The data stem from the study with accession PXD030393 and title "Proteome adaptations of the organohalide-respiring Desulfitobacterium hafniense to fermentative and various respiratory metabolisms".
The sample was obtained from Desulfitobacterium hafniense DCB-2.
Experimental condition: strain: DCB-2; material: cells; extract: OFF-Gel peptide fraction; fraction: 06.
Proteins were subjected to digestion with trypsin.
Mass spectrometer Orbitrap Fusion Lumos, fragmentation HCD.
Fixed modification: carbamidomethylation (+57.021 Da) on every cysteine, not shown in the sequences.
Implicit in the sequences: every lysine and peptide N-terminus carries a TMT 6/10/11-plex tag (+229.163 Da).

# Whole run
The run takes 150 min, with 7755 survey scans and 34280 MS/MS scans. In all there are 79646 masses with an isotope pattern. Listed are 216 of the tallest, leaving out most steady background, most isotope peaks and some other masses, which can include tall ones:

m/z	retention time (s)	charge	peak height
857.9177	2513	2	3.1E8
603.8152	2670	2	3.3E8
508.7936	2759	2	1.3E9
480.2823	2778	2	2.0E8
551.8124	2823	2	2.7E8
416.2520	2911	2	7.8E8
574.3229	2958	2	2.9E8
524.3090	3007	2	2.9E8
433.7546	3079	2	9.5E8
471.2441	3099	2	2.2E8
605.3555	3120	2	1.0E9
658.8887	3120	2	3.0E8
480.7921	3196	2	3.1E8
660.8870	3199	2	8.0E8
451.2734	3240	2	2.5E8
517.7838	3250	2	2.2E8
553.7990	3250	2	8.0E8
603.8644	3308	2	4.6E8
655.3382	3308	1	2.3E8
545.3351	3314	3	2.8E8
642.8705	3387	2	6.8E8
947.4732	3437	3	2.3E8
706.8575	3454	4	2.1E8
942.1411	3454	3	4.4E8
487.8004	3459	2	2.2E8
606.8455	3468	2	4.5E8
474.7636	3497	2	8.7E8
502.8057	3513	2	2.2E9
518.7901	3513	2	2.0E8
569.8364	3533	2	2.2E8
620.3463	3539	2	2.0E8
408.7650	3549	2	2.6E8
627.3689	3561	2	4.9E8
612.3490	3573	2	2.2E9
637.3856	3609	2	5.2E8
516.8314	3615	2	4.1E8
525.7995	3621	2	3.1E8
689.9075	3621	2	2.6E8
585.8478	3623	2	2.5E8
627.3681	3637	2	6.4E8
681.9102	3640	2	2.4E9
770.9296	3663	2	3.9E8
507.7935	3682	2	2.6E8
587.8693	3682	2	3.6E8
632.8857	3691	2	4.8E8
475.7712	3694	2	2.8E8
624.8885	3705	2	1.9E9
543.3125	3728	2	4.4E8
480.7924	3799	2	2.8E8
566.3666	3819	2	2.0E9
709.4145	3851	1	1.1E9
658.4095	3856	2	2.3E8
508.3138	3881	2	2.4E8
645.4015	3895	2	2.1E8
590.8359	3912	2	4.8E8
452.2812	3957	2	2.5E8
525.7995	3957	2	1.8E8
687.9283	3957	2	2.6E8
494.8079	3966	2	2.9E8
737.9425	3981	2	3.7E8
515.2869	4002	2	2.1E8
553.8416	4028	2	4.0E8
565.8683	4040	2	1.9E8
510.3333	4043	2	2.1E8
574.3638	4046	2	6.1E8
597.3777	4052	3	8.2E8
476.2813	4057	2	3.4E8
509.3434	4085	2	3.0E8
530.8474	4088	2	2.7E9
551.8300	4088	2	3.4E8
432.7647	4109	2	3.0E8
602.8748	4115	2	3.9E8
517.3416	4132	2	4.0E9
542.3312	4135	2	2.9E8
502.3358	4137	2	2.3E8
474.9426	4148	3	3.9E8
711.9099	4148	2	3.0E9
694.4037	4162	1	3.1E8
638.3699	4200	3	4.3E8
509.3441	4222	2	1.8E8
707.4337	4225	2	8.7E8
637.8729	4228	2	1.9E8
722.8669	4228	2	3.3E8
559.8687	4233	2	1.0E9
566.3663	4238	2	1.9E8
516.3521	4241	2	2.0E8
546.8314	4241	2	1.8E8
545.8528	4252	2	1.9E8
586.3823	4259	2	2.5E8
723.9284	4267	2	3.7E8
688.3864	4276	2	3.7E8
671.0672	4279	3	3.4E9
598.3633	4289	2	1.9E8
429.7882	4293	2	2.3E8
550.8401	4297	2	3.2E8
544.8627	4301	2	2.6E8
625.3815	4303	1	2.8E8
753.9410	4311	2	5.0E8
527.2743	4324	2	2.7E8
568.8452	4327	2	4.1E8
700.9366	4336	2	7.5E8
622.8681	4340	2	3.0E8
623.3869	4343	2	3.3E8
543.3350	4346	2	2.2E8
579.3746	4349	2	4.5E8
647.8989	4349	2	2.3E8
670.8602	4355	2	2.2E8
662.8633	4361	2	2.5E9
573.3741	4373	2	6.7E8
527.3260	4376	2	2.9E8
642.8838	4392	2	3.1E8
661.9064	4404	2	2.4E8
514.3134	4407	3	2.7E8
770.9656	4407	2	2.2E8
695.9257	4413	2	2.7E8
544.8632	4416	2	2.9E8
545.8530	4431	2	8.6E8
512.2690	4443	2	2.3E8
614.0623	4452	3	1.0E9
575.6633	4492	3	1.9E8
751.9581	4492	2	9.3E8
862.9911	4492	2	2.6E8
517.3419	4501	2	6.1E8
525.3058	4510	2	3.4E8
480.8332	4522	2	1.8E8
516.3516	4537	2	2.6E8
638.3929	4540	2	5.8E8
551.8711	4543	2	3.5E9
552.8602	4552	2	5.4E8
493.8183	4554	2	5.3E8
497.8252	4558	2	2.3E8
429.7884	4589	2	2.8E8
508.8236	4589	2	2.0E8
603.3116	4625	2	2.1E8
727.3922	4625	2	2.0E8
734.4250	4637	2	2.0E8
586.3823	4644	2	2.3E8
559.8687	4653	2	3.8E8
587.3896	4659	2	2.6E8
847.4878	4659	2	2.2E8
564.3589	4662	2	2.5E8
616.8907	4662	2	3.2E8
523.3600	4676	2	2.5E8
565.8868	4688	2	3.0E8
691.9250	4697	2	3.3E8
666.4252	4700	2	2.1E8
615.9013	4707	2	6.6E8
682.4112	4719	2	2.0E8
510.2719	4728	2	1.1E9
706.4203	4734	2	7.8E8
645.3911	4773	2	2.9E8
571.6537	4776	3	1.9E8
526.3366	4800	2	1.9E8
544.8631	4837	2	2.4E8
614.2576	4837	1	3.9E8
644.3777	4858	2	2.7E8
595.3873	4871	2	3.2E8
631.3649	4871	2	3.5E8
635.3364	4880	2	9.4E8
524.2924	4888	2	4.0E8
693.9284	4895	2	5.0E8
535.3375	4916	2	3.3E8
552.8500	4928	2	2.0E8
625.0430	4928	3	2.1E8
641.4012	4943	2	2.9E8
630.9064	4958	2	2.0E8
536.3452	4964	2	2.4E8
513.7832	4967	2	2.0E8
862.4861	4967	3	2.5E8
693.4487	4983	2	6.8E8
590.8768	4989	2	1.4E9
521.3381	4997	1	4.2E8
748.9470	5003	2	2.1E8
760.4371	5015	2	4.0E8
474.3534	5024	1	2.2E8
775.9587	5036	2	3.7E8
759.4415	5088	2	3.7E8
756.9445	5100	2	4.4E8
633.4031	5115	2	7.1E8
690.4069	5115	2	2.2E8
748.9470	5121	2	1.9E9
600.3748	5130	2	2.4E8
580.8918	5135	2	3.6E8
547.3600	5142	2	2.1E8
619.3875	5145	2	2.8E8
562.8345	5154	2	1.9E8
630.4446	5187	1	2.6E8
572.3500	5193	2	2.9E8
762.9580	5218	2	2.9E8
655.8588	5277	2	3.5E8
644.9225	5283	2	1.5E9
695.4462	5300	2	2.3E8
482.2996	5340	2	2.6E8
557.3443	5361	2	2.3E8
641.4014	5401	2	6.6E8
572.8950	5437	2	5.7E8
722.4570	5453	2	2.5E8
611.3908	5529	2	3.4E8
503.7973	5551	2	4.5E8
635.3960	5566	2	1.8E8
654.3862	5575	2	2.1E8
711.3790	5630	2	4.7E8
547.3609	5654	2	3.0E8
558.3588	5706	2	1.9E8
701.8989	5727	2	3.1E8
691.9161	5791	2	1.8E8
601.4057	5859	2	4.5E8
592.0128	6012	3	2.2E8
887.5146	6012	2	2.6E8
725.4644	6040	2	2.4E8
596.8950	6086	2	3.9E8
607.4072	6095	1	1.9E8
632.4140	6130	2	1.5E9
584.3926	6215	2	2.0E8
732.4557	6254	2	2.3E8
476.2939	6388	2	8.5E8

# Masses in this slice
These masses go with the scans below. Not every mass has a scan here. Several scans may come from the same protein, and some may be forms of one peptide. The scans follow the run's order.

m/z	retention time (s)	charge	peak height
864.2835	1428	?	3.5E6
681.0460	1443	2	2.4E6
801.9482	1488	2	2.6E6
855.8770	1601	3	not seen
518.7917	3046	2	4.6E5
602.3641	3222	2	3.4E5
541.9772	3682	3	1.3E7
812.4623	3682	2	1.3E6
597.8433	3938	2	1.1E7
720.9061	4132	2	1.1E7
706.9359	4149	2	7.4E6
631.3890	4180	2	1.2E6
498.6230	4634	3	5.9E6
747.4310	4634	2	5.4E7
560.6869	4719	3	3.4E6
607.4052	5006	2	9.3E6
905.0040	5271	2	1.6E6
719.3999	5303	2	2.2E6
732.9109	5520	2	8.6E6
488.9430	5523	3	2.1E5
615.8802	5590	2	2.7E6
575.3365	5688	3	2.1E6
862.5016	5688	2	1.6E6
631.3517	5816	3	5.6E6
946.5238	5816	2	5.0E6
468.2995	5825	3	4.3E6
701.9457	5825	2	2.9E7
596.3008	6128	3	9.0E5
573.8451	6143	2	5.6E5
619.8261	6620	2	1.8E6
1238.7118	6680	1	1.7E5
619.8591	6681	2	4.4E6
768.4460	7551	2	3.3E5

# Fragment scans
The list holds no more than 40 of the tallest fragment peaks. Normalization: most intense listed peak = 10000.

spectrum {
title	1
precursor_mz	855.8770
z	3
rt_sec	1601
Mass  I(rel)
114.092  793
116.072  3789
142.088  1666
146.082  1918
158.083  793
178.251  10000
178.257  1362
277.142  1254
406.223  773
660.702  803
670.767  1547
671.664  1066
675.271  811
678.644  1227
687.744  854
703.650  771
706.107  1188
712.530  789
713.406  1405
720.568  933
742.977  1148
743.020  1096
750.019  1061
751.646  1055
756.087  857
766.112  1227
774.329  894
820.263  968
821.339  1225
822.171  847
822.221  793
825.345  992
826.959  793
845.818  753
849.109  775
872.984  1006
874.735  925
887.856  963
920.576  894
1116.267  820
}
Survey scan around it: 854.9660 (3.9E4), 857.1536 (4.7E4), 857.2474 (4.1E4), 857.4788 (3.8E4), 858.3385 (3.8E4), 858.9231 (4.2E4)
Annotation: -
Best match: no peptide assigned

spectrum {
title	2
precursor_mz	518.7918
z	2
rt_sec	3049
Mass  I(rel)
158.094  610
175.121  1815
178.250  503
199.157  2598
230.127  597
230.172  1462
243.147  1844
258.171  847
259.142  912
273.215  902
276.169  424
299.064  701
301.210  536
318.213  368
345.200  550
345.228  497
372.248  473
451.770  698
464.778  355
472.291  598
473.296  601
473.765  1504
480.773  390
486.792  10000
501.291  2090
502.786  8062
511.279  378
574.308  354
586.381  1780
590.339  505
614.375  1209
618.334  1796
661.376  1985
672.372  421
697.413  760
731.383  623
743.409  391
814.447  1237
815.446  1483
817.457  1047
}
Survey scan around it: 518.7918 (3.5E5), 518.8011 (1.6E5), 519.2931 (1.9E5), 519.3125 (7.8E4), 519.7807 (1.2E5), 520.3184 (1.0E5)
Annotation:
| m/z | ion |
|---|---|
| 175.121 | y1 +R |
| 276.169 | y2 +T |
| 301.210 | b1 +A |
| 372.248 | b2 +A |
| 501.291 | b3 +E |
| 614.375 | b4 +I |
| 158.094 | y1-NH3 |
| 259.142 | y2-NH3 |
| 472.291 | y4-CH4SO |
| 672.372 | y6-CH4SO |
| 697.413 | b5-CH4SO |
| 743.409 | b5-H2O |
| 273.215 | a1 |
| 473.296 | a3 |
| 586.381 | a4 |
| 486.792 | p-CH4SO++ |
| 230.172 | tag ion |
Best match: AAEIM(ox)TR
Conf.: very high
Protein: Circadian input-output histidine kinase CikA (Dhaf_4541, B8FWP4)

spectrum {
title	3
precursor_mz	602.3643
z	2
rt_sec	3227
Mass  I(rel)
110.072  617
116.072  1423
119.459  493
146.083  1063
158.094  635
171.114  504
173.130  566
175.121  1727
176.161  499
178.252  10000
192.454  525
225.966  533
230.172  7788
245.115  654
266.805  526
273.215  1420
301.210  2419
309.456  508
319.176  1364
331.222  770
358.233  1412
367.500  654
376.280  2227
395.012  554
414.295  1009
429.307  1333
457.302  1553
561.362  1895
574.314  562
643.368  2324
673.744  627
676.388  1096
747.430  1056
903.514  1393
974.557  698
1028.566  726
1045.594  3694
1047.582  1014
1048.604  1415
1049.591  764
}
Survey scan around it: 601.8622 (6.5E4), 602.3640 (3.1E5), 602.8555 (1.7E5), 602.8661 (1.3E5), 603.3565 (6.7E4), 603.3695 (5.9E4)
Annotation:
| m/z | ion |
|---|---|
| 376.280 | y1 +K |
| 561.362 | y3 +NA |
| 676.388 | y4 +D |
| 747.430 | y5 +A |
| 903.514 | y7 +GV |
| 301.210 | b1 +A |
| 358.233 | b2 +G |
| 457.302 | b3 +V |
| 643.368 | b5 +AD |
| 273.215 | a1 |
| 429.307 | a3 |
| 230.172 | tag ion |
Best match: AGVADNAK
Conf.: high
Protein: Putative cell wall binding repeat 2-containing protein (Dhaf_2155, B8FS51)

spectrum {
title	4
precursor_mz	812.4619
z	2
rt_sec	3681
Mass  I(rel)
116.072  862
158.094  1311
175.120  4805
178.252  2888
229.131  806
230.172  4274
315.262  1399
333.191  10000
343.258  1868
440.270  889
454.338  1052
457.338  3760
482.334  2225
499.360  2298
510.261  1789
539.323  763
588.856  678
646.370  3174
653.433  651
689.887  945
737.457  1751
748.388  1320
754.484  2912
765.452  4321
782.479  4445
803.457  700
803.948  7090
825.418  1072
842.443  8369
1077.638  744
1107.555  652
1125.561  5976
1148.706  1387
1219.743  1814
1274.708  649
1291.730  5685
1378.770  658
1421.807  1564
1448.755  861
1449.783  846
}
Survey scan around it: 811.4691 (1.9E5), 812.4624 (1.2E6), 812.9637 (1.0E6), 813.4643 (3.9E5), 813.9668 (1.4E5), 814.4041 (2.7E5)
Annotation:
| m/z | ion |
|---|---|
| 175.120 | y1 +R |
| 333.191 | y3 +SA |
| 842.443 | y8 |
| 1125.561 | y11 +PGE |
| 343.258 | b1 +L |
| 499.360 | b2 +R |
| 653.433 | b4 +PG |
| 782.479 | b5 +E |
| 440.270 | b6++ +P |
| 1077.638 | b8 +PT |
| 539.323 | b8++ |
| 588.856 | b9++ +V |
| 1291.730 | b10 +D |
| 646.370 | b10++ |
| 1378.770 | b11 +S |
| 689.887 | b11++ |
| 158.094 | y1-NH3 |
| 229.131 | y2-NH3 |
| 825.418 | y8-NH3 |
| 1107.555 | y11-H2O |
| 482.334 | b2-NH3 |
| 765.452 | b5-NH3 |
| 1274.708 | b10-NH3 |
| 315.262 | a1 |
| 754.484 | a5 |
| 803.457 | p-H2O++ |
| 803.948 | p-NH3++ |
| 510.261 | internal PPTVD |
| 230.172 | tag ion |
Best match: LRPGEPPTVDSAR
Conf.: very high
Protein: DNA-directed RNA polymerase subunit beta (rpoB, B8G1V8)

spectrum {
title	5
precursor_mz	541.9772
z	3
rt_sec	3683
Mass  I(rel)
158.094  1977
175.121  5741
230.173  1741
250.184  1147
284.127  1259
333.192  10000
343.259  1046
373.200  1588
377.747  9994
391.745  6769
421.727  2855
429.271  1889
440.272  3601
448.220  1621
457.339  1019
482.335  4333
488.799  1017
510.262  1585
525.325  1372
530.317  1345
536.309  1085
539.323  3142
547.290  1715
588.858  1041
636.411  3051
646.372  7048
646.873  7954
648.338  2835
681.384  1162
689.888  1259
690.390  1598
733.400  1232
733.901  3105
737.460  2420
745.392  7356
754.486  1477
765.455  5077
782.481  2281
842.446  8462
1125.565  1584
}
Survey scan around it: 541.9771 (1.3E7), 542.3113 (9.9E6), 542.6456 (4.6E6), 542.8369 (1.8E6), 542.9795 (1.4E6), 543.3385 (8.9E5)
Same neutral mass as scan 4, in a different charge state and at about the same time. Recurring here: that scan's b8++, b9++, b10++, b11++, y1, y3, y8 and y11.
Annotation:
| m/z | ion |
|---|---|
| 175.121 | y1 +R |
| 333.192 | y3 +SA |
| 448.220 | y4 +D |
| 547.290 | y5 +V |
| 648.338 | y6 +T |
| 745.392 | y7 +P |
| 373.200 | y7++ |
| 842.446 | y8 +P |
| 421.727 | y8++ |
| 1125.565 | y11 +PGE |
| 343.259 | b1 +L |
| 250.184 | b2++ +R |
| 782.481 | b5 +PGE |
| 391.745 | b5++ |
| 440.272 | b6++ +P |
| 488.799 | b7++ +P |
| 539.323 | b8++ +T |
| 588.858 | b9++ +V |
| 646.372 | b10++ +D |
| 689.888 | b11++ +S |
| 158.094 | y1-NH3 |
| 482.335 | b2-NH3 |
| 636.411 | b4-NH3 |
| 765.455 | b5-NH3 |
| 530.317 | b8-H2O++ |
| 754.486 | a5 |
| 284.127 | internal PGE |
| 510.262 | internal PPTVD |
| 230.173 | tag ion |
| 646.873 | b10++ M+1 |
| 690.390 | b11++ M+1 |
Best match: LRPGEPPTVDSAR
Conf.: very high
Protein: DNA-directed RNA polymerase subunit beta (rpoB, B8G1V8)

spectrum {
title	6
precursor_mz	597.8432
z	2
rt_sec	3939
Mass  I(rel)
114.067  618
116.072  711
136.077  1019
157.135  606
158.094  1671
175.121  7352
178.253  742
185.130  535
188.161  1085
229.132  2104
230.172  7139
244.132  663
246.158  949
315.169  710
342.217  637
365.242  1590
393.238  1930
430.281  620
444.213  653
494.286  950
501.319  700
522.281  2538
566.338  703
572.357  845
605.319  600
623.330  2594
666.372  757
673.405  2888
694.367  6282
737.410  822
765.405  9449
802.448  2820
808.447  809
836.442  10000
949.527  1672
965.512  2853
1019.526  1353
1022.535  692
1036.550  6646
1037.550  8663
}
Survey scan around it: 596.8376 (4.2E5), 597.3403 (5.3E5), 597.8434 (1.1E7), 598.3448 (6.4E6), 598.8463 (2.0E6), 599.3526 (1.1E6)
Annotation:
| m/z | ion |
|---|---|
| 175.121 | y1 +R |
| 246.158 | y2 +A |
| 430.281 | y4 +AI |
| 501.319 | y5 +A |
| 572.357 | y6 +A |
| 673.405 | y7 +T |
| 802.448 | y8 +E |
| 393.238 | b1 +Y |
| 522.281 | b2 +E |
| 623.330 | b3 +T |
| 694.367 | b4 +A |
| 765.405 | b5 +A |
| 836.442 | b6 +A |
| 949.527 | b7 +I |
| 158.094 | y1-NH3 |
| 229.132 | y2-NH3 |
| 342.217 | y3-NH3 |
| 605.319 | b3-H2O |
| 365.242 | a1 |
| 494.286 | a2 |
| 666.372 | a4 |
| 737.410 | a5 |
| 808.447 | a6 |
| 157.135 | internal AI-CO |
| 185.130 | internal AI |
| 244.132 | internal TAA |
| 315.169 | internal TAAA |
| 136.077 | imm(Y) |
| 230.172 | tag ion |
Best match: YETAAAIAR
Conf.: very high
Protein: Putative cell wall binding repeat 2-containing protein (Dhaf_2155, B8FS51)

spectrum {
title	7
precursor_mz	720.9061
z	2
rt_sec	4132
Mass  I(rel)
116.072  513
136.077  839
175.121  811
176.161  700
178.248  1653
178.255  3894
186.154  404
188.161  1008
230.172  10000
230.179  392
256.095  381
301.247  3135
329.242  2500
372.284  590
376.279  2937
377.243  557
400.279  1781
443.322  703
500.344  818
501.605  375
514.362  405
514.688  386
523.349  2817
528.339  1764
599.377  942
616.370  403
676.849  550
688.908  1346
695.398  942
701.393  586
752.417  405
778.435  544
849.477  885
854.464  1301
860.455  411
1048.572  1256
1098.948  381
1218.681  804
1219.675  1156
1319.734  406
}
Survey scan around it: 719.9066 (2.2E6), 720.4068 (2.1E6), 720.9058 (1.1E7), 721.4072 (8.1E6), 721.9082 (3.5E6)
Annotation:
| m/z | ion |
|---|---|
| 376.279 | y1 +K |
| 523.349 | y2 +F |
| 695.398 | y4 +GD |
| 329.242 | b1 +V |
| 400.279 | b2 +A |
| 528.339 | b3 +Q |
| 599.377 | b4 +A |
| 778.435 | y5-CH4SO |
| 849.477 | y6-CH4SO |
| 1048.572 | y8-CH4SO |
| 854.464 | b7-CH4SO |
| 301.247 | a1 |
| 372.284 | a2 |
| 500.344 | a3 |
| 688.908 | p-CH4SO++ |
| 230.172 | tag ion |
Best match: VAQAM(ox)GDFK
Conf.: very high
Protein: Putative cell wall binding repeat 2-containing protein (Dhaf_2155, B8FS51)

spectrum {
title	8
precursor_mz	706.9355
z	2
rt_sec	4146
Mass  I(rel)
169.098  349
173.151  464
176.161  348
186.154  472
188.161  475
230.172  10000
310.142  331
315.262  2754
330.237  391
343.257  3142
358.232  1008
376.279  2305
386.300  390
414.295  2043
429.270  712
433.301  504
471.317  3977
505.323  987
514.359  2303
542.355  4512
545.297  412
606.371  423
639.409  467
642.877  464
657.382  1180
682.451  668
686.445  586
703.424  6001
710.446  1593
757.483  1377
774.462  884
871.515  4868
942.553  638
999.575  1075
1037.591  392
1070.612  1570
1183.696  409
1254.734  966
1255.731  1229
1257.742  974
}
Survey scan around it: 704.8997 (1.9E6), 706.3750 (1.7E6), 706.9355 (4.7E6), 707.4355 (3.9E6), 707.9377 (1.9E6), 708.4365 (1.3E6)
Annotation:
| m/z | ion |
|---|---|
| 376.279 | y1 +K |
| 505.323 | y2 +E |
| 606.371 | y3 +T |
| 703.424 | y4 +P |
| 774.462 | y5 +A |
| 871.515 | y6 +P |
| 942.553 | y7 +A |
| 999.575 | y8 +G |
| 1070.612 | y9 +A |
| 343.257 | b1 +I |
| 414.295 | b2 +A |
| 471.317 | b3 +G |
| 542.355 | b4 +A |
| 639.409 | b5 +P |
| 710.446 | b6 +A |
| 1037.591 | b9 +PTE |
| 315.262 | a1 |
| 386.300 | a2 |
| 514.359 | a4 |
| 682.451 | a6 |
| 169.098 | internal AP |
| 230.172 | tag ion |
Best match: IAGAPAPTEK
Conf.: very high
Protein: Nitrate reductase gamma subunit (Dhaf_0248, B8G0P7)

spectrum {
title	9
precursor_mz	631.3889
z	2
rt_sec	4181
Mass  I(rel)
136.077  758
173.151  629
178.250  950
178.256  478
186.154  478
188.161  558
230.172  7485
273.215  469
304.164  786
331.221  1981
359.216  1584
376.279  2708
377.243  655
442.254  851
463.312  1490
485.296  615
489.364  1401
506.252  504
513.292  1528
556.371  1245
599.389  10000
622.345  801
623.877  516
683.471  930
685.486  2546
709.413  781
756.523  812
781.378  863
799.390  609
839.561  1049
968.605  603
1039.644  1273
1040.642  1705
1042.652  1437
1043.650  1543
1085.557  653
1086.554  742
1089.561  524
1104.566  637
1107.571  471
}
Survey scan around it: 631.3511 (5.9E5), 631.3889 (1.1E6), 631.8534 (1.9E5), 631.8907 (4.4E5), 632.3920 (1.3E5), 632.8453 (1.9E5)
Annotation:
| m/z | ion |
|---|---|
| 376.279 | y1 +K |
| 489.364 | y2 +L |
| 685.486 | y4 +PV |
| 756.523 | y5 +A |
| 359.216 | b1 +E |
| 506.252 | b2 +M(ox) |
| 839.561 | y6-CH4SO |
| 442.254 | b2-CH4SO |
| 513.292 | b3-CH4SO |
| 709.413 | b5-CH4SO |
| 331.221 | a1 |
| 599.389 | p-CH4SO++ |
| 230.172 | tag ion |
Best match: EM(ox)APVLK
Conf.: high
Protein: Thioredoxin domain protein (Dhaf_1217, B8G159)

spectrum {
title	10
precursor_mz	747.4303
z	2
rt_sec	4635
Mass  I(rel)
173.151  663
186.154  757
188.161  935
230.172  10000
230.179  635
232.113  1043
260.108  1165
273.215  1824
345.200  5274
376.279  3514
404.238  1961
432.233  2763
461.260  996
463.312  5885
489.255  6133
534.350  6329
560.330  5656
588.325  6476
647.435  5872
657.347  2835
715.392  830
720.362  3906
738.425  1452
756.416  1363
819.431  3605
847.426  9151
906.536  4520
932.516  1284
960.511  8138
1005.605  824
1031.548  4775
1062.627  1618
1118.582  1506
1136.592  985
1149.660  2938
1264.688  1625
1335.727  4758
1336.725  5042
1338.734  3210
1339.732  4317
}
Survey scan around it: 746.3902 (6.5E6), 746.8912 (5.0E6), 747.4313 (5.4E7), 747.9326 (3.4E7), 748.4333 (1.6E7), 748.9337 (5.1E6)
Annotation:
| m/z | ion |
|---|---|
| 376.279 | y1 +K |
| 463.312 | y2 +S |
| 534.350 | y3 +A |
| 647.435 | y4 +L |
| 906.536 | y6 +CV |
| 1005.605 | y7 +V |
| 1062.627 | y8 +G |
| 1149.660 | y9 +S |
| 345.200 | b1 +D |
| 432.233 | b2 +S |
| 489.255 | b3 +G |
| 588.325 | b4 +V |
| 847.426 | b6 +CV |
| 960.511 | b7 +L |
| 1031.548 | b8 +A |
| 1118.582 | b9 +S |
| 404.238 | a2 |
| 461.260 | a3 |
| 560.330 | a4 |
| 819.431 | a6 |
| 932.516 | a7 |
| 738.425 | p-H2O++ |
| 232.113 | internal VC-CO |
| 260.108 | internal VC |
| 230.172 | tag ion |
Best match: DSGVCVLASK
Conf.: very high
Protein: DNA-directed RNA polymerase subunit beta (rpoB, B8G1V8)

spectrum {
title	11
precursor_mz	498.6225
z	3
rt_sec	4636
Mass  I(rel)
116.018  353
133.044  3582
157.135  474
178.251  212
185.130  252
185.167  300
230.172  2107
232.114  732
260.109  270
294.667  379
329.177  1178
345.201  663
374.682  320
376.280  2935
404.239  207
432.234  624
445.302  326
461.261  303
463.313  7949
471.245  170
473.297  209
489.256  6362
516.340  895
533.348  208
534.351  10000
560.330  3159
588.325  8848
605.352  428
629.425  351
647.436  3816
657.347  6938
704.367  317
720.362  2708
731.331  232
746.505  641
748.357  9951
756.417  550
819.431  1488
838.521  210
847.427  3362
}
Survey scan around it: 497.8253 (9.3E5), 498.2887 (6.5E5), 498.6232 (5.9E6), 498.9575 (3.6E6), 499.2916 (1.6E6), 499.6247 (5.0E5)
Same neutral mass as scan 10, at another charge and at about the same time. Recurring here: scan 10's b2, b3, b4, b6, y1, y2, y3 and y4.
Annotation:
| m/z | ion |
|---|---|
| 376.280 | y1 +K |
| 463.313 | y2 +S |
| 534.351 | y3 +A |
| 647.436 | y4 +L |
| 746.505 | y5 +V |
| 345.201 | b1 +D |
| 432.234 | b2 +S |
| 489.256 | b3 +G |
| 588.325 | b4 +V |
| 748.357 | b5 +C |
| 847.427 | b6 +V |
| 445.302 | y2-H2O |
| 516.340 | y3-H2O |
| 629.425 | y4-H2O |
| 471.245 | b3-H2O |
| 404.239 | a2 |
| 461.261 | a3 |
| 560.330 | a4 |
| 720.362 | a5 |
| 819.431 | a6 |
| 157.135 | internal LA-CO |
| 185.130 | internal LA |
| 232.114 | internal VC-CO |
| 260.109 | internal VC |
| 133.044 | imm(C(cam)) |
| 230.172 | tag ion |
Best match: DSGVCVLASK
Conf.: very high
Protein: DNA-directed RNA polymerase subunit beta (rpoB, B8G1V8)

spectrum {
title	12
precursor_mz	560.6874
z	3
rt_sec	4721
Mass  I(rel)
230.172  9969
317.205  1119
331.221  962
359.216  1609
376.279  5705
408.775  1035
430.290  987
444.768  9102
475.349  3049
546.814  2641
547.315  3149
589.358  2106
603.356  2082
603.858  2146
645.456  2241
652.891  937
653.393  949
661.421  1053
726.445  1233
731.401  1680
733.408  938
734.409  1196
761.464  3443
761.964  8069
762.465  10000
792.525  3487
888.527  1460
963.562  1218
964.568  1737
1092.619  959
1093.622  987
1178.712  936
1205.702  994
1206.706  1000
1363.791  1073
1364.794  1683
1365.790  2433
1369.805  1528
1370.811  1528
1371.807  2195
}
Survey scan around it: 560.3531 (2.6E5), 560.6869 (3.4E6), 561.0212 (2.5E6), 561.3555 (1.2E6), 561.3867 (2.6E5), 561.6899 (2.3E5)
Annotation:
| m/z | ion |
|---|---|
| 376.279 | y1 +K |
| 475.349 | y2 +V |
| 645.456 | y4 +GL |
| 792.525 | y5 +F |
| 964.568 | y7 +GD |
| 661.421 | y8++ +K |
| 359.216 | b1 +E |
| 888.527 | b4 +KGD |
| 444.768 | b4++ |
| 1092.619 | b6 +FG |
| 546.814 | b6++ |
| 1205.702 | b7 +L |
| 603.356 | b7++ |
| 652.891 | b8++ +V |
| 331.221 | a1 |
| 230.172 | tag ion |
| 547.315 | b6++ M+1 |
| 603.858 | b7++ M+1 |
| 653.393 | b8++ M+1 |
| 1093.622 | b6 M+1 |
| 1206.706 | b7 M+1 |
Best match: EKGDFGLVK
Conf.: very high
Protein: Superoxide dismutase (Dhaf_1236, B8G178)

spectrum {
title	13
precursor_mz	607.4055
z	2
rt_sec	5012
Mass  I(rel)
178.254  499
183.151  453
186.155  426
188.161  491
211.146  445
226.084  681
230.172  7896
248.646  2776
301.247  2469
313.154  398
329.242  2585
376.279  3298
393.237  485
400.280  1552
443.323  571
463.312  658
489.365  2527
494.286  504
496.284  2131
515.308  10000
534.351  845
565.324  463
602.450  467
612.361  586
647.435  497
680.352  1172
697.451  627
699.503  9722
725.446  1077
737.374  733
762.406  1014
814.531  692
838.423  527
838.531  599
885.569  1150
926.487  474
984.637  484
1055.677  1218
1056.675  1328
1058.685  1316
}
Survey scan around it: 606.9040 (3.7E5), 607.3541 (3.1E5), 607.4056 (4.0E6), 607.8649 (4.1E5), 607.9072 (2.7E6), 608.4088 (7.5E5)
Annotation:
| m/z | ion |
|---|---|
| 376.279 | y1 +K |
| 489.365 | y2 +L |
| 602.450 | y3 +I |
| 699.503 | y4 +P |
| 814.531 | y5 +D |
| 885.569 | y6 +A |
| 329.242 | b1 +V |
| 400.280 | b2 +A |
| 515.308 | b3 +D |
| 612.361 | b4 +P |
| 725.446 | b5 +I |
| 838.531 | b6 +L |
| 301.247 | a1 |
| 697.451 | a5 |
| 183.151 | internal PI-CO |
| 211.146 | internal PI |
| 230.172 | tag ion |
Best match: VADPILK
Conf.: very high
Protein: Nitrate reductase gamma subunit (Dhaf_0248, B8G0P7)

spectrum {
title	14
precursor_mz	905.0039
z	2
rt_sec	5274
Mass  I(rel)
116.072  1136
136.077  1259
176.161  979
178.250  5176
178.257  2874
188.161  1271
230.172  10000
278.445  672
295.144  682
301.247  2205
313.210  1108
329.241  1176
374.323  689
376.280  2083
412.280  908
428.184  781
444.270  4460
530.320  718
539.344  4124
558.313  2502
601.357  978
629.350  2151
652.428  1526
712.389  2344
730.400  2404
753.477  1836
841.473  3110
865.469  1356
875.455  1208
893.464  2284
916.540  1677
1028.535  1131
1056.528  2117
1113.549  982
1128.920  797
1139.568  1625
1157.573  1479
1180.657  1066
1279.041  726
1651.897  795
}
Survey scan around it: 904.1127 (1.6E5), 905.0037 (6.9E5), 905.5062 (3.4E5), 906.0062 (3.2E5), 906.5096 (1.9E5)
Annotation:
| m/z | ion |
|---|---|
| 376.280 | y1 +K |
| 539.344 | y2 +Y |
| 652.428 | y3 +I |
| 753.477 | y4 +T |
| 916.540 | y5 +Y |
| 1180.657 | y7 +TY |
| 329.241 | b1 +V |
| 444.270 | b2 +D |
| 558.313 | b3 +N |
| 629.350 | b4 +A |
| 730.400 | b5 +T |
| 893.464 | b6 +Y |
| 1056.528 | b7 +Y |
| 1157.573 | b8 +T |
| 712.389 | b5-H2O |
| 875.455 | b6-H2O |
| 1139.568 | b8-H2O |
| 301.247 | a1 |
| 530.320 | a3 |
| 601.357 | a4 |
| 865.469 | a6 |
| 1028.535 | a7 |
| 428.184 | internal TYY |
| 136.077 | imm(Y) |
| 230.172 | tag ion |
Best match: VDNATYYTIYK
Conf.: very high
Protein: Putative cell wall binding repeat 2-containing protein (Dhaf_2155, B8FS51)

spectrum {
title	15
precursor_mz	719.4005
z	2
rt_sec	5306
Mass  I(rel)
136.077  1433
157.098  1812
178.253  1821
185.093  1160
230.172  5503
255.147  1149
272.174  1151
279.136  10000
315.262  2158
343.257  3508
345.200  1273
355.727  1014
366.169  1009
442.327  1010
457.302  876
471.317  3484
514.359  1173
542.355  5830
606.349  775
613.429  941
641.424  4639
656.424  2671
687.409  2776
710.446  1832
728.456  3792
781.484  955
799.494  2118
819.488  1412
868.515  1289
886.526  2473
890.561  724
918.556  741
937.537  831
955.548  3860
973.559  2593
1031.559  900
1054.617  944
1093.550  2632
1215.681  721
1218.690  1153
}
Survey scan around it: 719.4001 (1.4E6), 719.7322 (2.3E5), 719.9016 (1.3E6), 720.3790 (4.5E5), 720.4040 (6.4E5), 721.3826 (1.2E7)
Annotation:
| m/z | ion |
|---|---|
| 279.136 | y2 +PY |
| 366.169 | y3 +S |
| 343.257 | b1 +I |
| 471.317 | b2 +Q |
| 542.355 | b3 +A |
| 641.424 | b4 +V |
| 728.456 | b5 +S |
| 799.494 | b6 +A |
| 886.526 | b7 +S |
| 973.559 | b8 +S |
| 710.446 | b5-H2O |
| 781.484 | b6-H2O |
| 868.515 | b7-H2O |
| 955.548 | b8-H2O |
| 1054.617 | b9-H2O |
| 315.262 | a1 |
| 514.359 | a3 |
| 613.429 | a4 |
| 157.098 | internal SP-CO |
| 185.093 | internal SP |
| 136.077 | imm(Y) |
| 230.172 | tag ion |
Best match: IQAVSASSVSPY
Conf.: very high
Protein: Putative cell wall binding repeat 2-containing protein (Dhaf_2155, B8FS51)

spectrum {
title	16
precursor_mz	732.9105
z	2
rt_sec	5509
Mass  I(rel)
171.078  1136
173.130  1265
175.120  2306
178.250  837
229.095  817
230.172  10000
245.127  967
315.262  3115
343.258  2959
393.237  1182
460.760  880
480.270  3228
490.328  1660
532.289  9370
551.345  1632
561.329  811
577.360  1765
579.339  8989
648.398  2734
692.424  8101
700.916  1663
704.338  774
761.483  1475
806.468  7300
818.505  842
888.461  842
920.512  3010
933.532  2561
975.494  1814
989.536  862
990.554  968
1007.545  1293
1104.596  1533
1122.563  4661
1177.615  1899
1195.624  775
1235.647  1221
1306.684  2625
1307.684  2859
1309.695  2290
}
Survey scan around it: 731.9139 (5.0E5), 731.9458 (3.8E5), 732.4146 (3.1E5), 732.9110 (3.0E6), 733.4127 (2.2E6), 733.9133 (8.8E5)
Annotation:
| m/z | ion |
|---|---|
| 175.120 | y1 +R |
| 532.289 | y5 |
| 704.338 | y7 +GN(deam) |
| 888.461 | y9 +AL |
| 975.494 | y10 +S |
| 1122.563 | y11 +F |
| 343.258 | b1 +I |
| 490.328 | b2 +F |
| 577.360 | b3 +S |
| 648.398 | b4 +A |
| 761.483 | b5 +L |
| 818.505 | b6 +G |
| 933.532 | b7 +N(deam) |
| 990.554 | b8 +G |
| 1104.596 | b9 +N |
| 245.127 | y2-NH3 |
| 315.262 | a1 |
| 230.172 | tag ion |
Best match: IFSALGN(deam)GNVSR
Conf.: very high
Protein: Uncharacterized protein (Dhaf_3280, B8G2E8)

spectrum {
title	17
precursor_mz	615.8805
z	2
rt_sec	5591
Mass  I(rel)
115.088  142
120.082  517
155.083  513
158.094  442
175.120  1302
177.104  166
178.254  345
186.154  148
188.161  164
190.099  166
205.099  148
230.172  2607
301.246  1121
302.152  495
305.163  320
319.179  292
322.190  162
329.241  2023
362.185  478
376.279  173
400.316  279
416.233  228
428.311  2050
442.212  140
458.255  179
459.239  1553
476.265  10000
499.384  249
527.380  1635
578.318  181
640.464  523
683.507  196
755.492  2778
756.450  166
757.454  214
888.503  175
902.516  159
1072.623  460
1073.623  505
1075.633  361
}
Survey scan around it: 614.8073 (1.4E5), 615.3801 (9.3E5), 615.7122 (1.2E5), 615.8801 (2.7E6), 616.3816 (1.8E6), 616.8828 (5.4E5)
Annotation:
| m/z | ion |
|---|---|
| 175.120 | y1 +R |
| 322.190 | y2 +F |
| 476.265 | y4 +PG |
| 902.516 | y8 |
| 329.241 | b1 +V |
| 428.311 | b2 +V |
| 527.380 | b3 +V |
| 640.464 | b4 +I |
| 755.492 | b5 +D |
| 158.094 | y1-NH3 |
| 305.163 | y2-NH3 |
| 362.185 | y3-NH3 |
| 458.255 | y4-H2O |
| 459.239 | y4-NH3 |
| 301.246 | a1 |
| 400.316 | a2 |
| 499.384 | a3 |
| 155.083 | internal PG |
| 177.104 | internal GF-CO |
| 205.099 | internal GF |
| 302.152 | internal PGF |
| 120.082 | imm(F) |
| 230.172 | tag ion |
Best match: VVVIDPGFR
Conf.: very high
Protein: Uncharacterized protein (Dhaf_3280, B8G2E8)

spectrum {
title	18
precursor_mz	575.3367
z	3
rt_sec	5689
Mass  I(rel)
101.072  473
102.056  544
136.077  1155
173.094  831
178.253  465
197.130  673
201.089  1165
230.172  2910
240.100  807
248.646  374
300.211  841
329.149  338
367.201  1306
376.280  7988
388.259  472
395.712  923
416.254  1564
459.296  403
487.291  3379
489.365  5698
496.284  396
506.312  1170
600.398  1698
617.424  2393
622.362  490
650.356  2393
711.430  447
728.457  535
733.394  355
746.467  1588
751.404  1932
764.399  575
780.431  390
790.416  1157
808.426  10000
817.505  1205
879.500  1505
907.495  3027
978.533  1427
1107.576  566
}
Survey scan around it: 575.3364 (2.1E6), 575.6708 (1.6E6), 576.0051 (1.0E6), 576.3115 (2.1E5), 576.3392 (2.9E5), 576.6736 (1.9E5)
Annotation:
| m/z | ion |
|---|---|
| 376.280 | y1 +K |
| 489.365 | y2 +L |
| 617.424 | y3 +Q |
| 746.467 | y4 +E |
| 817.505 | y5 +A |
| 416.254 | b1 +W |
| 487.291 | b2 +A |
| 650.356 | b3 +Y |
| 751.404 | b4 +T |
| 808.426 | b5 +G |
| 907.495 | b6 +V |
| 978.533 | b7 +A |
| 1107.576 | b8 +E |
| 600.398 | y3-NH3 |
| 728.457 | y4-H2O |
| 733.394 | b4-H2O |
| 790.416 | b5-H2O |
| 388.259 | a1 |
| 459.296 | a2 |
| 622.362 | a3 |
| 780.431 | a5 |
| 879.500 | a6 |
| 173.094 | internal AE-CO |
| 201.089 | internal AE |
| 329.149 | internal AEQ |
| 101.072 | imm(Q) |
| 102.056 | imm(E) |
| 136.077 | imm(Y) |
| 230.172 | tag ion |
Best match: WAYTGVAEQLK
Conf.: very high
Protein: Uncharacterized protein (Dhaf_3280, B8G2E8)

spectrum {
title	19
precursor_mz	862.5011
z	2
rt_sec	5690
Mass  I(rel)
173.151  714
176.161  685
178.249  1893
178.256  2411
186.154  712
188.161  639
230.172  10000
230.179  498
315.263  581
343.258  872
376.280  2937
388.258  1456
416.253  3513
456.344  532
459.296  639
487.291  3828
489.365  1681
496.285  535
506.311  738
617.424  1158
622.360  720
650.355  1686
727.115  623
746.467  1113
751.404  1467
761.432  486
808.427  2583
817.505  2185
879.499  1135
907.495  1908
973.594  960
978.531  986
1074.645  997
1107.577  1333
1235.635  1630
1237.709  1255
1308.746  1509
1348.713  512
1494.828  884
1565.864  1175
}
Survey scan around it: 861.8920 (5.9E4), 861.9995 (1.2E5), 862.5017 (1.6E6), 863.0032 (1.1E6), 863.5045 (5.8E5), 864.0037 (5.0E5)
Same neutral mass as scan 18, at another charge and at about the same time. The peaks in common include that scan's b6, b7, b8, y1, y2, y3, y4 and y5.
Annotation:
| m/z | ion |
|---|---|
| 376.280 | y1 +K |
| 489.365 | y2 +L |
| 617.424 | y3 +Q |
| 746.467 | y4 +E |
| 817.505 | y5 +A |
| 973.594 | y7 +GV |
| 1074.645 | y8 +T |
| 1237.709 | y9 +Y |
| 1308.746 | y10 +A |
| 416.253 | b1 +W |
| 487.291 | b2 +A |
| 650.355 | b3 +Y |
| 751.404 | b4 +T |
| 808.427 | b5 +G |
| 907.495 | b6 +V |
| 978.531 | b7 +A |
| 1107.577 | b8 +E |
| 1235.635 | b9 +Q |
| 1348.713 | b10 +L |
| 388.258 | a1 |
| 459.296 | a2 |
| 622.360 | a3 |
| 879.499 | a6 |
| 230.172 | tag ion |
Best match: WAYTGVAEQLK
Conf.: very high
Protein: Uncharacterized protein (Dhaf_3280, B8G2E8)

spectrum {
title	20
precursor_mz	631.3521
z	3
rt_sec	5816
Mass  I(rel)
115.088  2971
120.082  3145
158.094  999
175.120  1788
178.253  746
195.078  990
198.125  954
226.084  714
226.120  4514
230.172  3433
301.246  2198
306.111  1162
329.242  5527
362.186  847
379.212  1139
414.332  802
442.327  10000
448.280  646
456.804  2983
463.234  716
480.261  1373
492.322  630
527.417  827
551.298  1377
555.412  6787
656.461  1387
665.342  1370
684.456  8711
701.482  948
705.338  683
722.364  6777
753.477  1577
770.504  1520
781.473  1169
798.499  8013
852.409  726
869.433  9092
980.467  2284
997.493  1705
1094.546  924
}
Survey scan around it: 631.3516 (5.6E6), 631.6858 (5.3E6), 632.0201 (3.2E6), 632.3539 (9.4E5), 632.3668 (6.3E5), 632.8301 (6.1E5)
Annotation:
| m/z | ion |
|---|---|
| 175.120 | y1 +R |
| 379.212 | y3 +GF |
| 480.261 | y4 +T |
| 551.298 | y5 +A |
| 665.342 | y6 +N |
| 722.364 | y7 +G |
| 869.433 | y8 +F |
| 997.493 | y9 +Q |
| 1094.546 | y10 +P |
| 329.242 | b1 +V |
| 442.327 | b2 +L |
| 555.412 | b3 +I |
| 684.456 | b4 +E |
| 798.499 | b5 +N |
| 158.094 | y1-NH3 |
| 362.186 | y3-NH3 |
| 463.234 | y4-NH3 |
| 705.338 | y7-NH3 |
| 852.409 | y8-NH3 |
| 980.467 | y9-NH3 |
| 781.473 | b5-NH3 |
| 301.246 | a1 |
| 414.332 | a2 |
| 527.417 | a3 |
| 656.461 | a4 |
| 770.504 | a5 |
| 198.125 | internal PQ-CO |
| 226.120 | internal PQ |
| 120.082 | imm(F) |
| 230.172 | tag ion |
Best match: VLIENPQFGNATGFR
Conf.: very high
Protein: Uncharacterized protein (Dhaf_3280, B8G2E8)

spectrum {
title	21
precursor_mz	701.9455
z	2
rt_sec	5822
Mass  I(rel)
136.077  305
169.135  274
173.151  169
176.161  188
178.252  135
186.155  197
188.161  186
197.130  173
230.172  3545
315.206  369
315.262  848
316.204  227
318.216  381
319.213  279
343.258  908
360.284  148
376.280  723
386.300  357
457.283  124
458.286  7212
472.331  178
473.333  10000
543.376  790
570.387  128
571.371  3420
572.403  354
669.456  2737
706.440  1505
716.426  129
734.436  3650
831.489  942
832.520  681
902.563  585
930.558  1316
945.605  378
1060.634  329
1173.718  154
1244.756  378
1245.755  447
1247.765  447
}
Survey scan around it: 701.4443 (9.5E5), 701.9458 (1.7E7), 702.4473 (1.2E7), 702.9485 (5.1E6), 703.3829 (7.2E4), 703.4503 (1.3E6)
Annotation:
| m/z | ion |
|---|---|
| 376.280 | y1 +K |
| 473.333 | y2 +P |
| 572.403 | y3 +V |
| 669.456 | y4 +P |
| 832.520 | y5 +Y |
| 945.605 | y6 +L |
| 1060.634 | y7 +D |
| 343.258 | b1 +L |
| 458.286 | b2 +D |
| 571.371 | b3 +L |
| 734.436 | b4 +Y |
| 831.489 | b5 +P |
| 930.558 | b6 +V |
| 716.426 | b4-H2O |
| 315.262 | a1 |
| 543.376 | a3 |
| 706.440 | a4 |
| 902.563 | a6 |
| 169.135 | internal PV-CO |
| 197.130 | internal PV |
| 136.077 | imm(Y) |
| 230.172 | tag ion |
Best match: LDLYPVPK
Conf.: very high
Protein: Nitrate reductase gamma subunit (Dhaf_0248, B8G0P7)

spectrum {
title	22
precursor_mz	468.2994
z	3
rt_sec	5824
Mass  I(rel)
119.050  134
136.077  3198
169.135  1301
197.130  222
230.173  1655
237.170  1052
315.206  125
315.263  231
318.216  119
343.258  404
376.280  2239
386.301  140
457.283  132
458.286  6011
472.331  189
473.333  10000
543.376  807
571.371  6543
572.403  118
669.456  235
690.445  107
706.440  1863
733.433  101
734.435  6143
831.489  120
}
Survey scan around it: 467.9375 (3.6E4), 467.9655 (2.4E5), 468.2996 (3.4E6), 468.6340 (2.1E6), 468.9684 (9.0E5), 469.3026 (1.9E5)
Same neutral mass as scan 21, in a different charge state and at about the same time. Recurring here: that scan's b2, b3, b4, b5, y1, y2, y3 and y4.
Annotation:
| m/z | ion |
|---|---|
| 376.280 | y1 +K |
| 473.333 | y2 +P |
| 237.170 | y2++ |
| 572.403 | y3 +V |
| 669.456 | y4 +P |
| 343.258 | b1 +L |
| 458.286 | b2 +D |
| 571.371 | b3 +L |
| 734.435 | b4 +Y |
| 831.489 | b5 +P |
| 315.263 | a1 |
| 543.376 | a3 |
| 706.440 | a4 |
| 169.135 | internal PV-CO |
| 197.130 | internal PV |
| 136.077 | imm(Y) |
| 230.173 | tag ion |
Best match: LDLYPVPK
Conf.: very high
Protein: Nitrate reductase gamma subunit (Dhaf_0248, B8G0P7)

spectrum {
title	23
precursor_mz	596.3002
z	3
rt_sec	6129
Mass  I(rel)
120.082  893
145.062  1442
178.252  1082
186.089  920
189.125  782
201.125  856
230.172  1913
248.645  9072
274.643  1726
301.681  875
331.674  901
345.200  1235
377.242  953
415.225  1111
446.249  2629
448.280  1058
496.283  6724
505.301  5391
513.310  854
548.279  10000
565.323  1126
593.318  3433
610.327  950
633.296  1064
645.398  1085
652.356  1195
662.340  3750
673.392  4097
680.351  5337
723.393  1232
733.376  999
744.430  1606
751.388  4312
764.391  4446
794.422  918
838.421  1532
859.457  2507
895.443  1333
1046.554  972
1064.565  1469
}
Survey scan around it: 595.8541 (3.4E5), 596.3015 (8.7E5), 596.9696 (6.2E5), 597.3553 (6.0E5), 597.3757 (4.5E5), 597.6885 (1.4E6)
Annotation: -
Best match: no confident match

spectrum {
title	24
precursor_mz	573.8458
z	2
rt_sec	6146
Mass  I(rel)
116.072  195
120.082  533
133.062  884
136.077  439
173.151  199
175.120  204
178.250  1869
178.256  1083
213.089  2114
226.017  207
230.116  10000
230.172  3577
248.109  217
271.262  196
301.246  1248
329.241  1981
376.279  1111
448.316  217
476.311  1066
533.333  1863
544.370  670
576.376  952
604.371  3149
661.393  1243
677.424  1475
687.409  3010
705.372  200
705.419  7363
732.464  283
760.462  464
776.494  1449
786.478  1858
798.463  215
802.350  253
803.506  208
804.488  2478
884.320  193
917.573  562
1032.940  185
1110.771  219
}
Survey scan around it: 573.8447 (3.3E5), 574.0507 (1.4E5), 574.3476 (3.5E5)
Annotation:
| m/z | ion |
|---|---|
| 133.062 | y1 +N |
| 230.116 | y2 +P |
| 329.241 | b1 +V |
| 476.311 | b2 +F |
| 533.333 | b3 +G |
| 604.371 | b4 +A |
| 705.419 | b5 +T |
| 804.488 | b6 +V |
| 917.573 | b7 +I |
| 213.089 | y2-NH3 |
| 687.409 | b5-H2O |
| 786.478 | b6-H2O |
| 301.246 | a1 |
| 448.316 | a2 |
| 576.376 | a4 |
| 677.424 | a5 |
| 776.494 | a6 |
| 120.082 | imm(F) |
| 230.172 | tag ion |
Best match: VFGATVIPN
Conf.: very high
Protein: DNA-directed RNA polymerase subunit beta (rpoB, B8G1V8)

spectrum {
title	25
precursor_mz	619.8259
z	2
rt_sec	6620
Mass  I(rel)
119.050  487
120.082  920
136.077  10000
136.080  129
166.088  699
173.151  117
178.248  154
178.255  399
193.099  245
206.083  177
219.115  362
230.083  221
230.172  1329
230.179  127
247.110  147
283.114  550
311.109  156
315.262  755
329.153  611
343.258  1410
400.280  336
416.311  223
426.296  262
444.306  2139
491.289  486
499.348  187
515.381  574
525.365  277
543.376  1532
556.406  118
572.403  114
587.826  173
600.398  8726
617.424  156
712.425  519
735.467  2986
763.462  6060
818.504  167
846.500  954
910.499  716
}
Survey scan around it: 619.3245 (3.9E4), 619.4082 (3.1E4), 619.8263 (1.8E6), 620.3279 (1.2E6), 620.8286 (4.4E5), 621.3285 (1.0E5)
Annotation:
| m/z | ion |
|---|---|
| 166.088 | y1 +F |
| 329.153 | y2 +Y |
| 343.258 | b1 +I |
| 444.306 | b2 +T |
| 543.376 | b3 +V |
| 600.398 | b4 +G |
| 763.462 | b5 +Y |
| 910.499 | b6 +M(ox) |
| 426.296 | b2-H2O |
| 525.365 | b3-H2O |
| 846.500 | b6-CH4SO |
| 315.262 | a1 |
| 416.311 | a2 |
| 515.381 | a3 |
| 572.403 | a4 |
| 735.467 | a5 |
| 587.826 | p-CH4SO++ |
| 283.114 | internal YM(ox)-CO |
| 311.109 | internal YM(ox) |
| 120.082 | imm(F) |
| 136.077 | imm(Y) |
| 230.172 | tag ion |
Best match: ITVGYM(ox)YF
Conf.: very high
Protein: DNA-directed RNA polymerase subunit beta (rpoB, B8G1V8)

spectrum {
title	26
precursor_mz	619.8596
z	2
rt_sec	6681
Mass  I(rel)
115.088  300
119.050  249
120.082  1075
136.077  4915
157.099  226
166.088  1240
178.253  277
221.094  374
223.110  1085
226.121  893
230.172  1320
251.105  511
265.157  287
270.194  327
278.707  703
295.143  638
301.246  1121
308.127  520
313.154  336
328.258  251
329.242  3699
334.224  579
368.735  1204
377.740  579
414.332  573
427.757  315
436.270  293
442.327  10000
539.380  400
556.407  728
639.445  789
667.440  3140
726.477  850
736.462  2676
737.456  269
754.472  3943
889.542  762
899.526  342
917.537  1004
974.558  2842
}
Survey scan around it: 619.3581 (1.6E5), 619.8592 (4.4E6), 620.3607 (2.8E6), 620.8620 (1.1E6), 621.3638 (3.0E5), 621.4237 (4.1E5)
Annotation:
| m/z | ion |
|---|---|
| 166.088 | y1 +F |
| 265.157 | y2 +V |
| 329.242 | b1 +V |
| 442.327 | b2 +L |
| 539.380 | b3 +P |
| 667.440 | b4 +Q |
| 754.472 | b5 +S |
| 917.537 | b6 +Y |
| 974.558 | b7 +G |
| 736.462 | b5-H2O |
| 899.526 | b6-H2O |
| 301.246 | a1 |
| 414.332 | a2 |
| 639.445 | a4 |
| 726.477 | a5 |
| 889.542 | a6 |
| 157.099 | internal GV |
| 221.094 | internal YG |
| 223.110 | internal SY-CO |
| 226.121 | internal PQ |
| 251.105 | internal SY |
| 295.143 | internal PQS-H2O |
| 308.127 | internal SYG |
| 313.154 | internal PQS |
| 120.082 | imm(F) |
| 136.077 | imm(Y) |
| 230.172 | tag ion |
Best match: VLPQSYGVF
Conf.: very high
Protein: Uncharacterized protein (Dhaf_3280, B8G2E8)

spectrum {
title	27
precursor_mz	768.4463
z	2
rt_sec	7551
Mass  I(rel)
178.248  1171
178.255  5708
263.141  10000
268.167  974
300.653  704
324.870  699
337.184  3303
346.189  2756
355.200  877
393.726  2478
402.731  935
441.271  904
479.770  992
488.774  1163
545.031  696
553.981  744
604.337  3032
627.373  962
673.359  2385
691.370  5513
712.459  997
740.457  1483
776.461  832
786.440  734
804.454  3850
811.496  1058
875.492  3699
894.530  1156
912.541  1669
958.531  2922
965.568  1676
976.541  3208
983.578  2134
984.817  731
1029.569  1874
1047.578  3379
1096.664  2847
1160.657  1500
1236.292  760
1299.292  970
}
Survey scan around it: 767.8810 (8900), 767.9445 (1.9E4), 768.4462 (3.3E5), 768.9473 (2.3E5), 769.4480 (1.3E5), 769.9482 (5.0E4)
Annotation:
| m/z | ion |
|---|---|
| 263.141 | y2 +PF |
| 604.337 | b3 +QM(ox)V |
| 691.370 | b4 +S |
| 804.454 | b5 +I |
| 875.492 | b6 +A |
| 976.541 | b7 +T |
| 1047.578 | b8 +A |
| 1160.657 | b9 +L |
| 441.271 | b2-CH4SO |
| 627.373 | b4-CH4SO |
| 673.359 | b4-H2O |
| 740.457 | b5-CH4SO |
| 786.440 | b5-H2O |
| 811.496 | b6-CH4SO |
| 912.541 | b7-CH4SO |
| 958.531 | b7-H2O |
| 983.578 | b8-CH4SO |
| 1029.569 | b8-H2O |
| 1096.664 | b9-CH4SO |
| 776.461 | a5 |
Best match: QM(ox)VSIATALIPF
Conf.: very high
Protein: DNA-directed RNA polymerase subunit beta (rpoB, B8G1V8)

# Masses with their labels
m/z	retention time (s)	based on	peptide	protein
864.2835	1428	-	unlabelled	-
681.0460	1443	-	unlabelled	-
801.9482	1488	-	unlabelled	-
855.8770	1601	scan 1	unlabelled	-
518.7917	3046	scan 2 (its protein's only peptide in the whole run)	AAEIM(ox)TR	Circadian input-output histidine kinase CikA (B8FWP4) (rests on one peptide)
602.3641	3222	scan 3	AGVADNAK	Putative cell wall binding repeat 2-containing protein (B8FS51)
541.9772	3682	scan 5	LRPGEPPTVDSAR	rpoB
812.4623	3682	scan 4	LRPGEPPTVDSAR	rpoB
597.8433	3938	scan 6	YETAAAIAR	Putative cell wall binding repeat 2-containing protein (B8FS51)
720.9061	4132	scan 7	VAQAM(ox)GDFK	Putative cell wall binding repeat 2-containing protein (B8FS51)
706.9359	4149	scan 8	IAGAPAPTEK	Nitrate reductase gamma subunit (B8G0P7)
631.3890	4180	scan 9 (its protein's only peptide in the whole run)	EM(ox)APVLK	Thioredoxin domain protein (B8G159) (rests on one peptide)
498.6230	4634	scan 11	DSGVCVLASK	rpoB
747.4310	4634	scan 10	DSGVCVLASK	rpoB
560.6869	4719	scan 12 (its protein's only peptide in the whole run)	EKGDFGLVK	Superoxide dismutase (B8G178) (rests on one peptide)
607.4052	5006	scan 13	VADPILK	Nitrate reductase gamma subunit (B8G0P7)
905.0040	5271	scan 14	VDNATYYTIYK	Putative cell wall binding repeat 2-containing protein (B8FS51)
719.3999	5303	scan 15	IQAVSASSVSPY	Putative cell wall binding repeat 2-containing protein (B8FS51)
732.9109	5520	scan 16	IFSALGN(deam)GNVSR	Uncharacterized protein (B8G2E8)
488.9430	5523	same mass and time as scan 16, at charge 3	IFSALGN(deam)GNVSR	Uncharacterized protein (B8G2E8)
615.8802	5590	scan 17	VVVIDPGFR	Uncharacterized protein (B8G2E8)
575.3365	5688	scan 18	WAYTGVAEQLK	Uncharacterized protein (B8G2E8)
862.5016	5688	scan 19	WAYTGVAEQLK	Uncharacterized protein (B8G2E8)
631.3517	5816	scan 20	VLIENPQFGNATGFR	Uncharacterized protein (B8G2E8)
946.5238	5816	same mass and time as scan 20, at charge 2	VLIENPQFGNATGFR	Uncharacterized protein (B8G2E8)
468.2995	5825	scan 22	LDLYPVPK	Nitrate reductase gamma subunit (B8G0P7)
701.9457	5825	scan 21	LDLYPVPK	Nitrate reductase gamma subunit (B8G0P7)
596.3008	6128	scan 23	unlabelled	-
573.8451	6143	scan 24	VFGATVIPN	rpoB
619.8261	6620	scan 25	ITVGYM(ox)YF	rpoB
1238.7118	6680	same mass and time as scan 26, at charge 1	VLPQSYGVF	Uncharacterized protein (B8G2E8)
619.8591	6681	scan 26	VLPQSYGVF	Uncharacterized protein (B8G2E8)
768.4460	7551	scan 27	QM(ox)VSIATALIPF	rpoB

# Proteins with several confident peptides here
- Scans 3, 6, 7, 14 and 15: 5 peptides of Putative cell wall binding repeat 2-containing protein (Dhaf_2155, B8FS51). These scans cover residues 55-63, 160-168, 337-344, 518-529 and 585-595 of its 649 residues.
- Scans 4, 5, 10, 11, 24, 25 and 27: 5 peptides of DNA-directed RNA polymerase subunit beta (rpoB, B8G1V8). These scans cover residues 155-163, 238-250, 527-538, 579-588 and 932-939 of its 1115 residues.
- Scans 8, 13, 21 and 22: 3 peptides of Nitrate reductase gamma subunit (Dhaf_0248, B8G0P7). These scans cover residues 34-41, 162-168 and 287-296 of its 299 residues.
- Scans 16, 17, 18, 19, 20 and 26: 5 peptides of Uncharacterized protein (Dhaf_3280, B8G2E8). These scans cover residues 40-51, 173-181, 202-210, 237-247 and 337-351 of its 369 residues.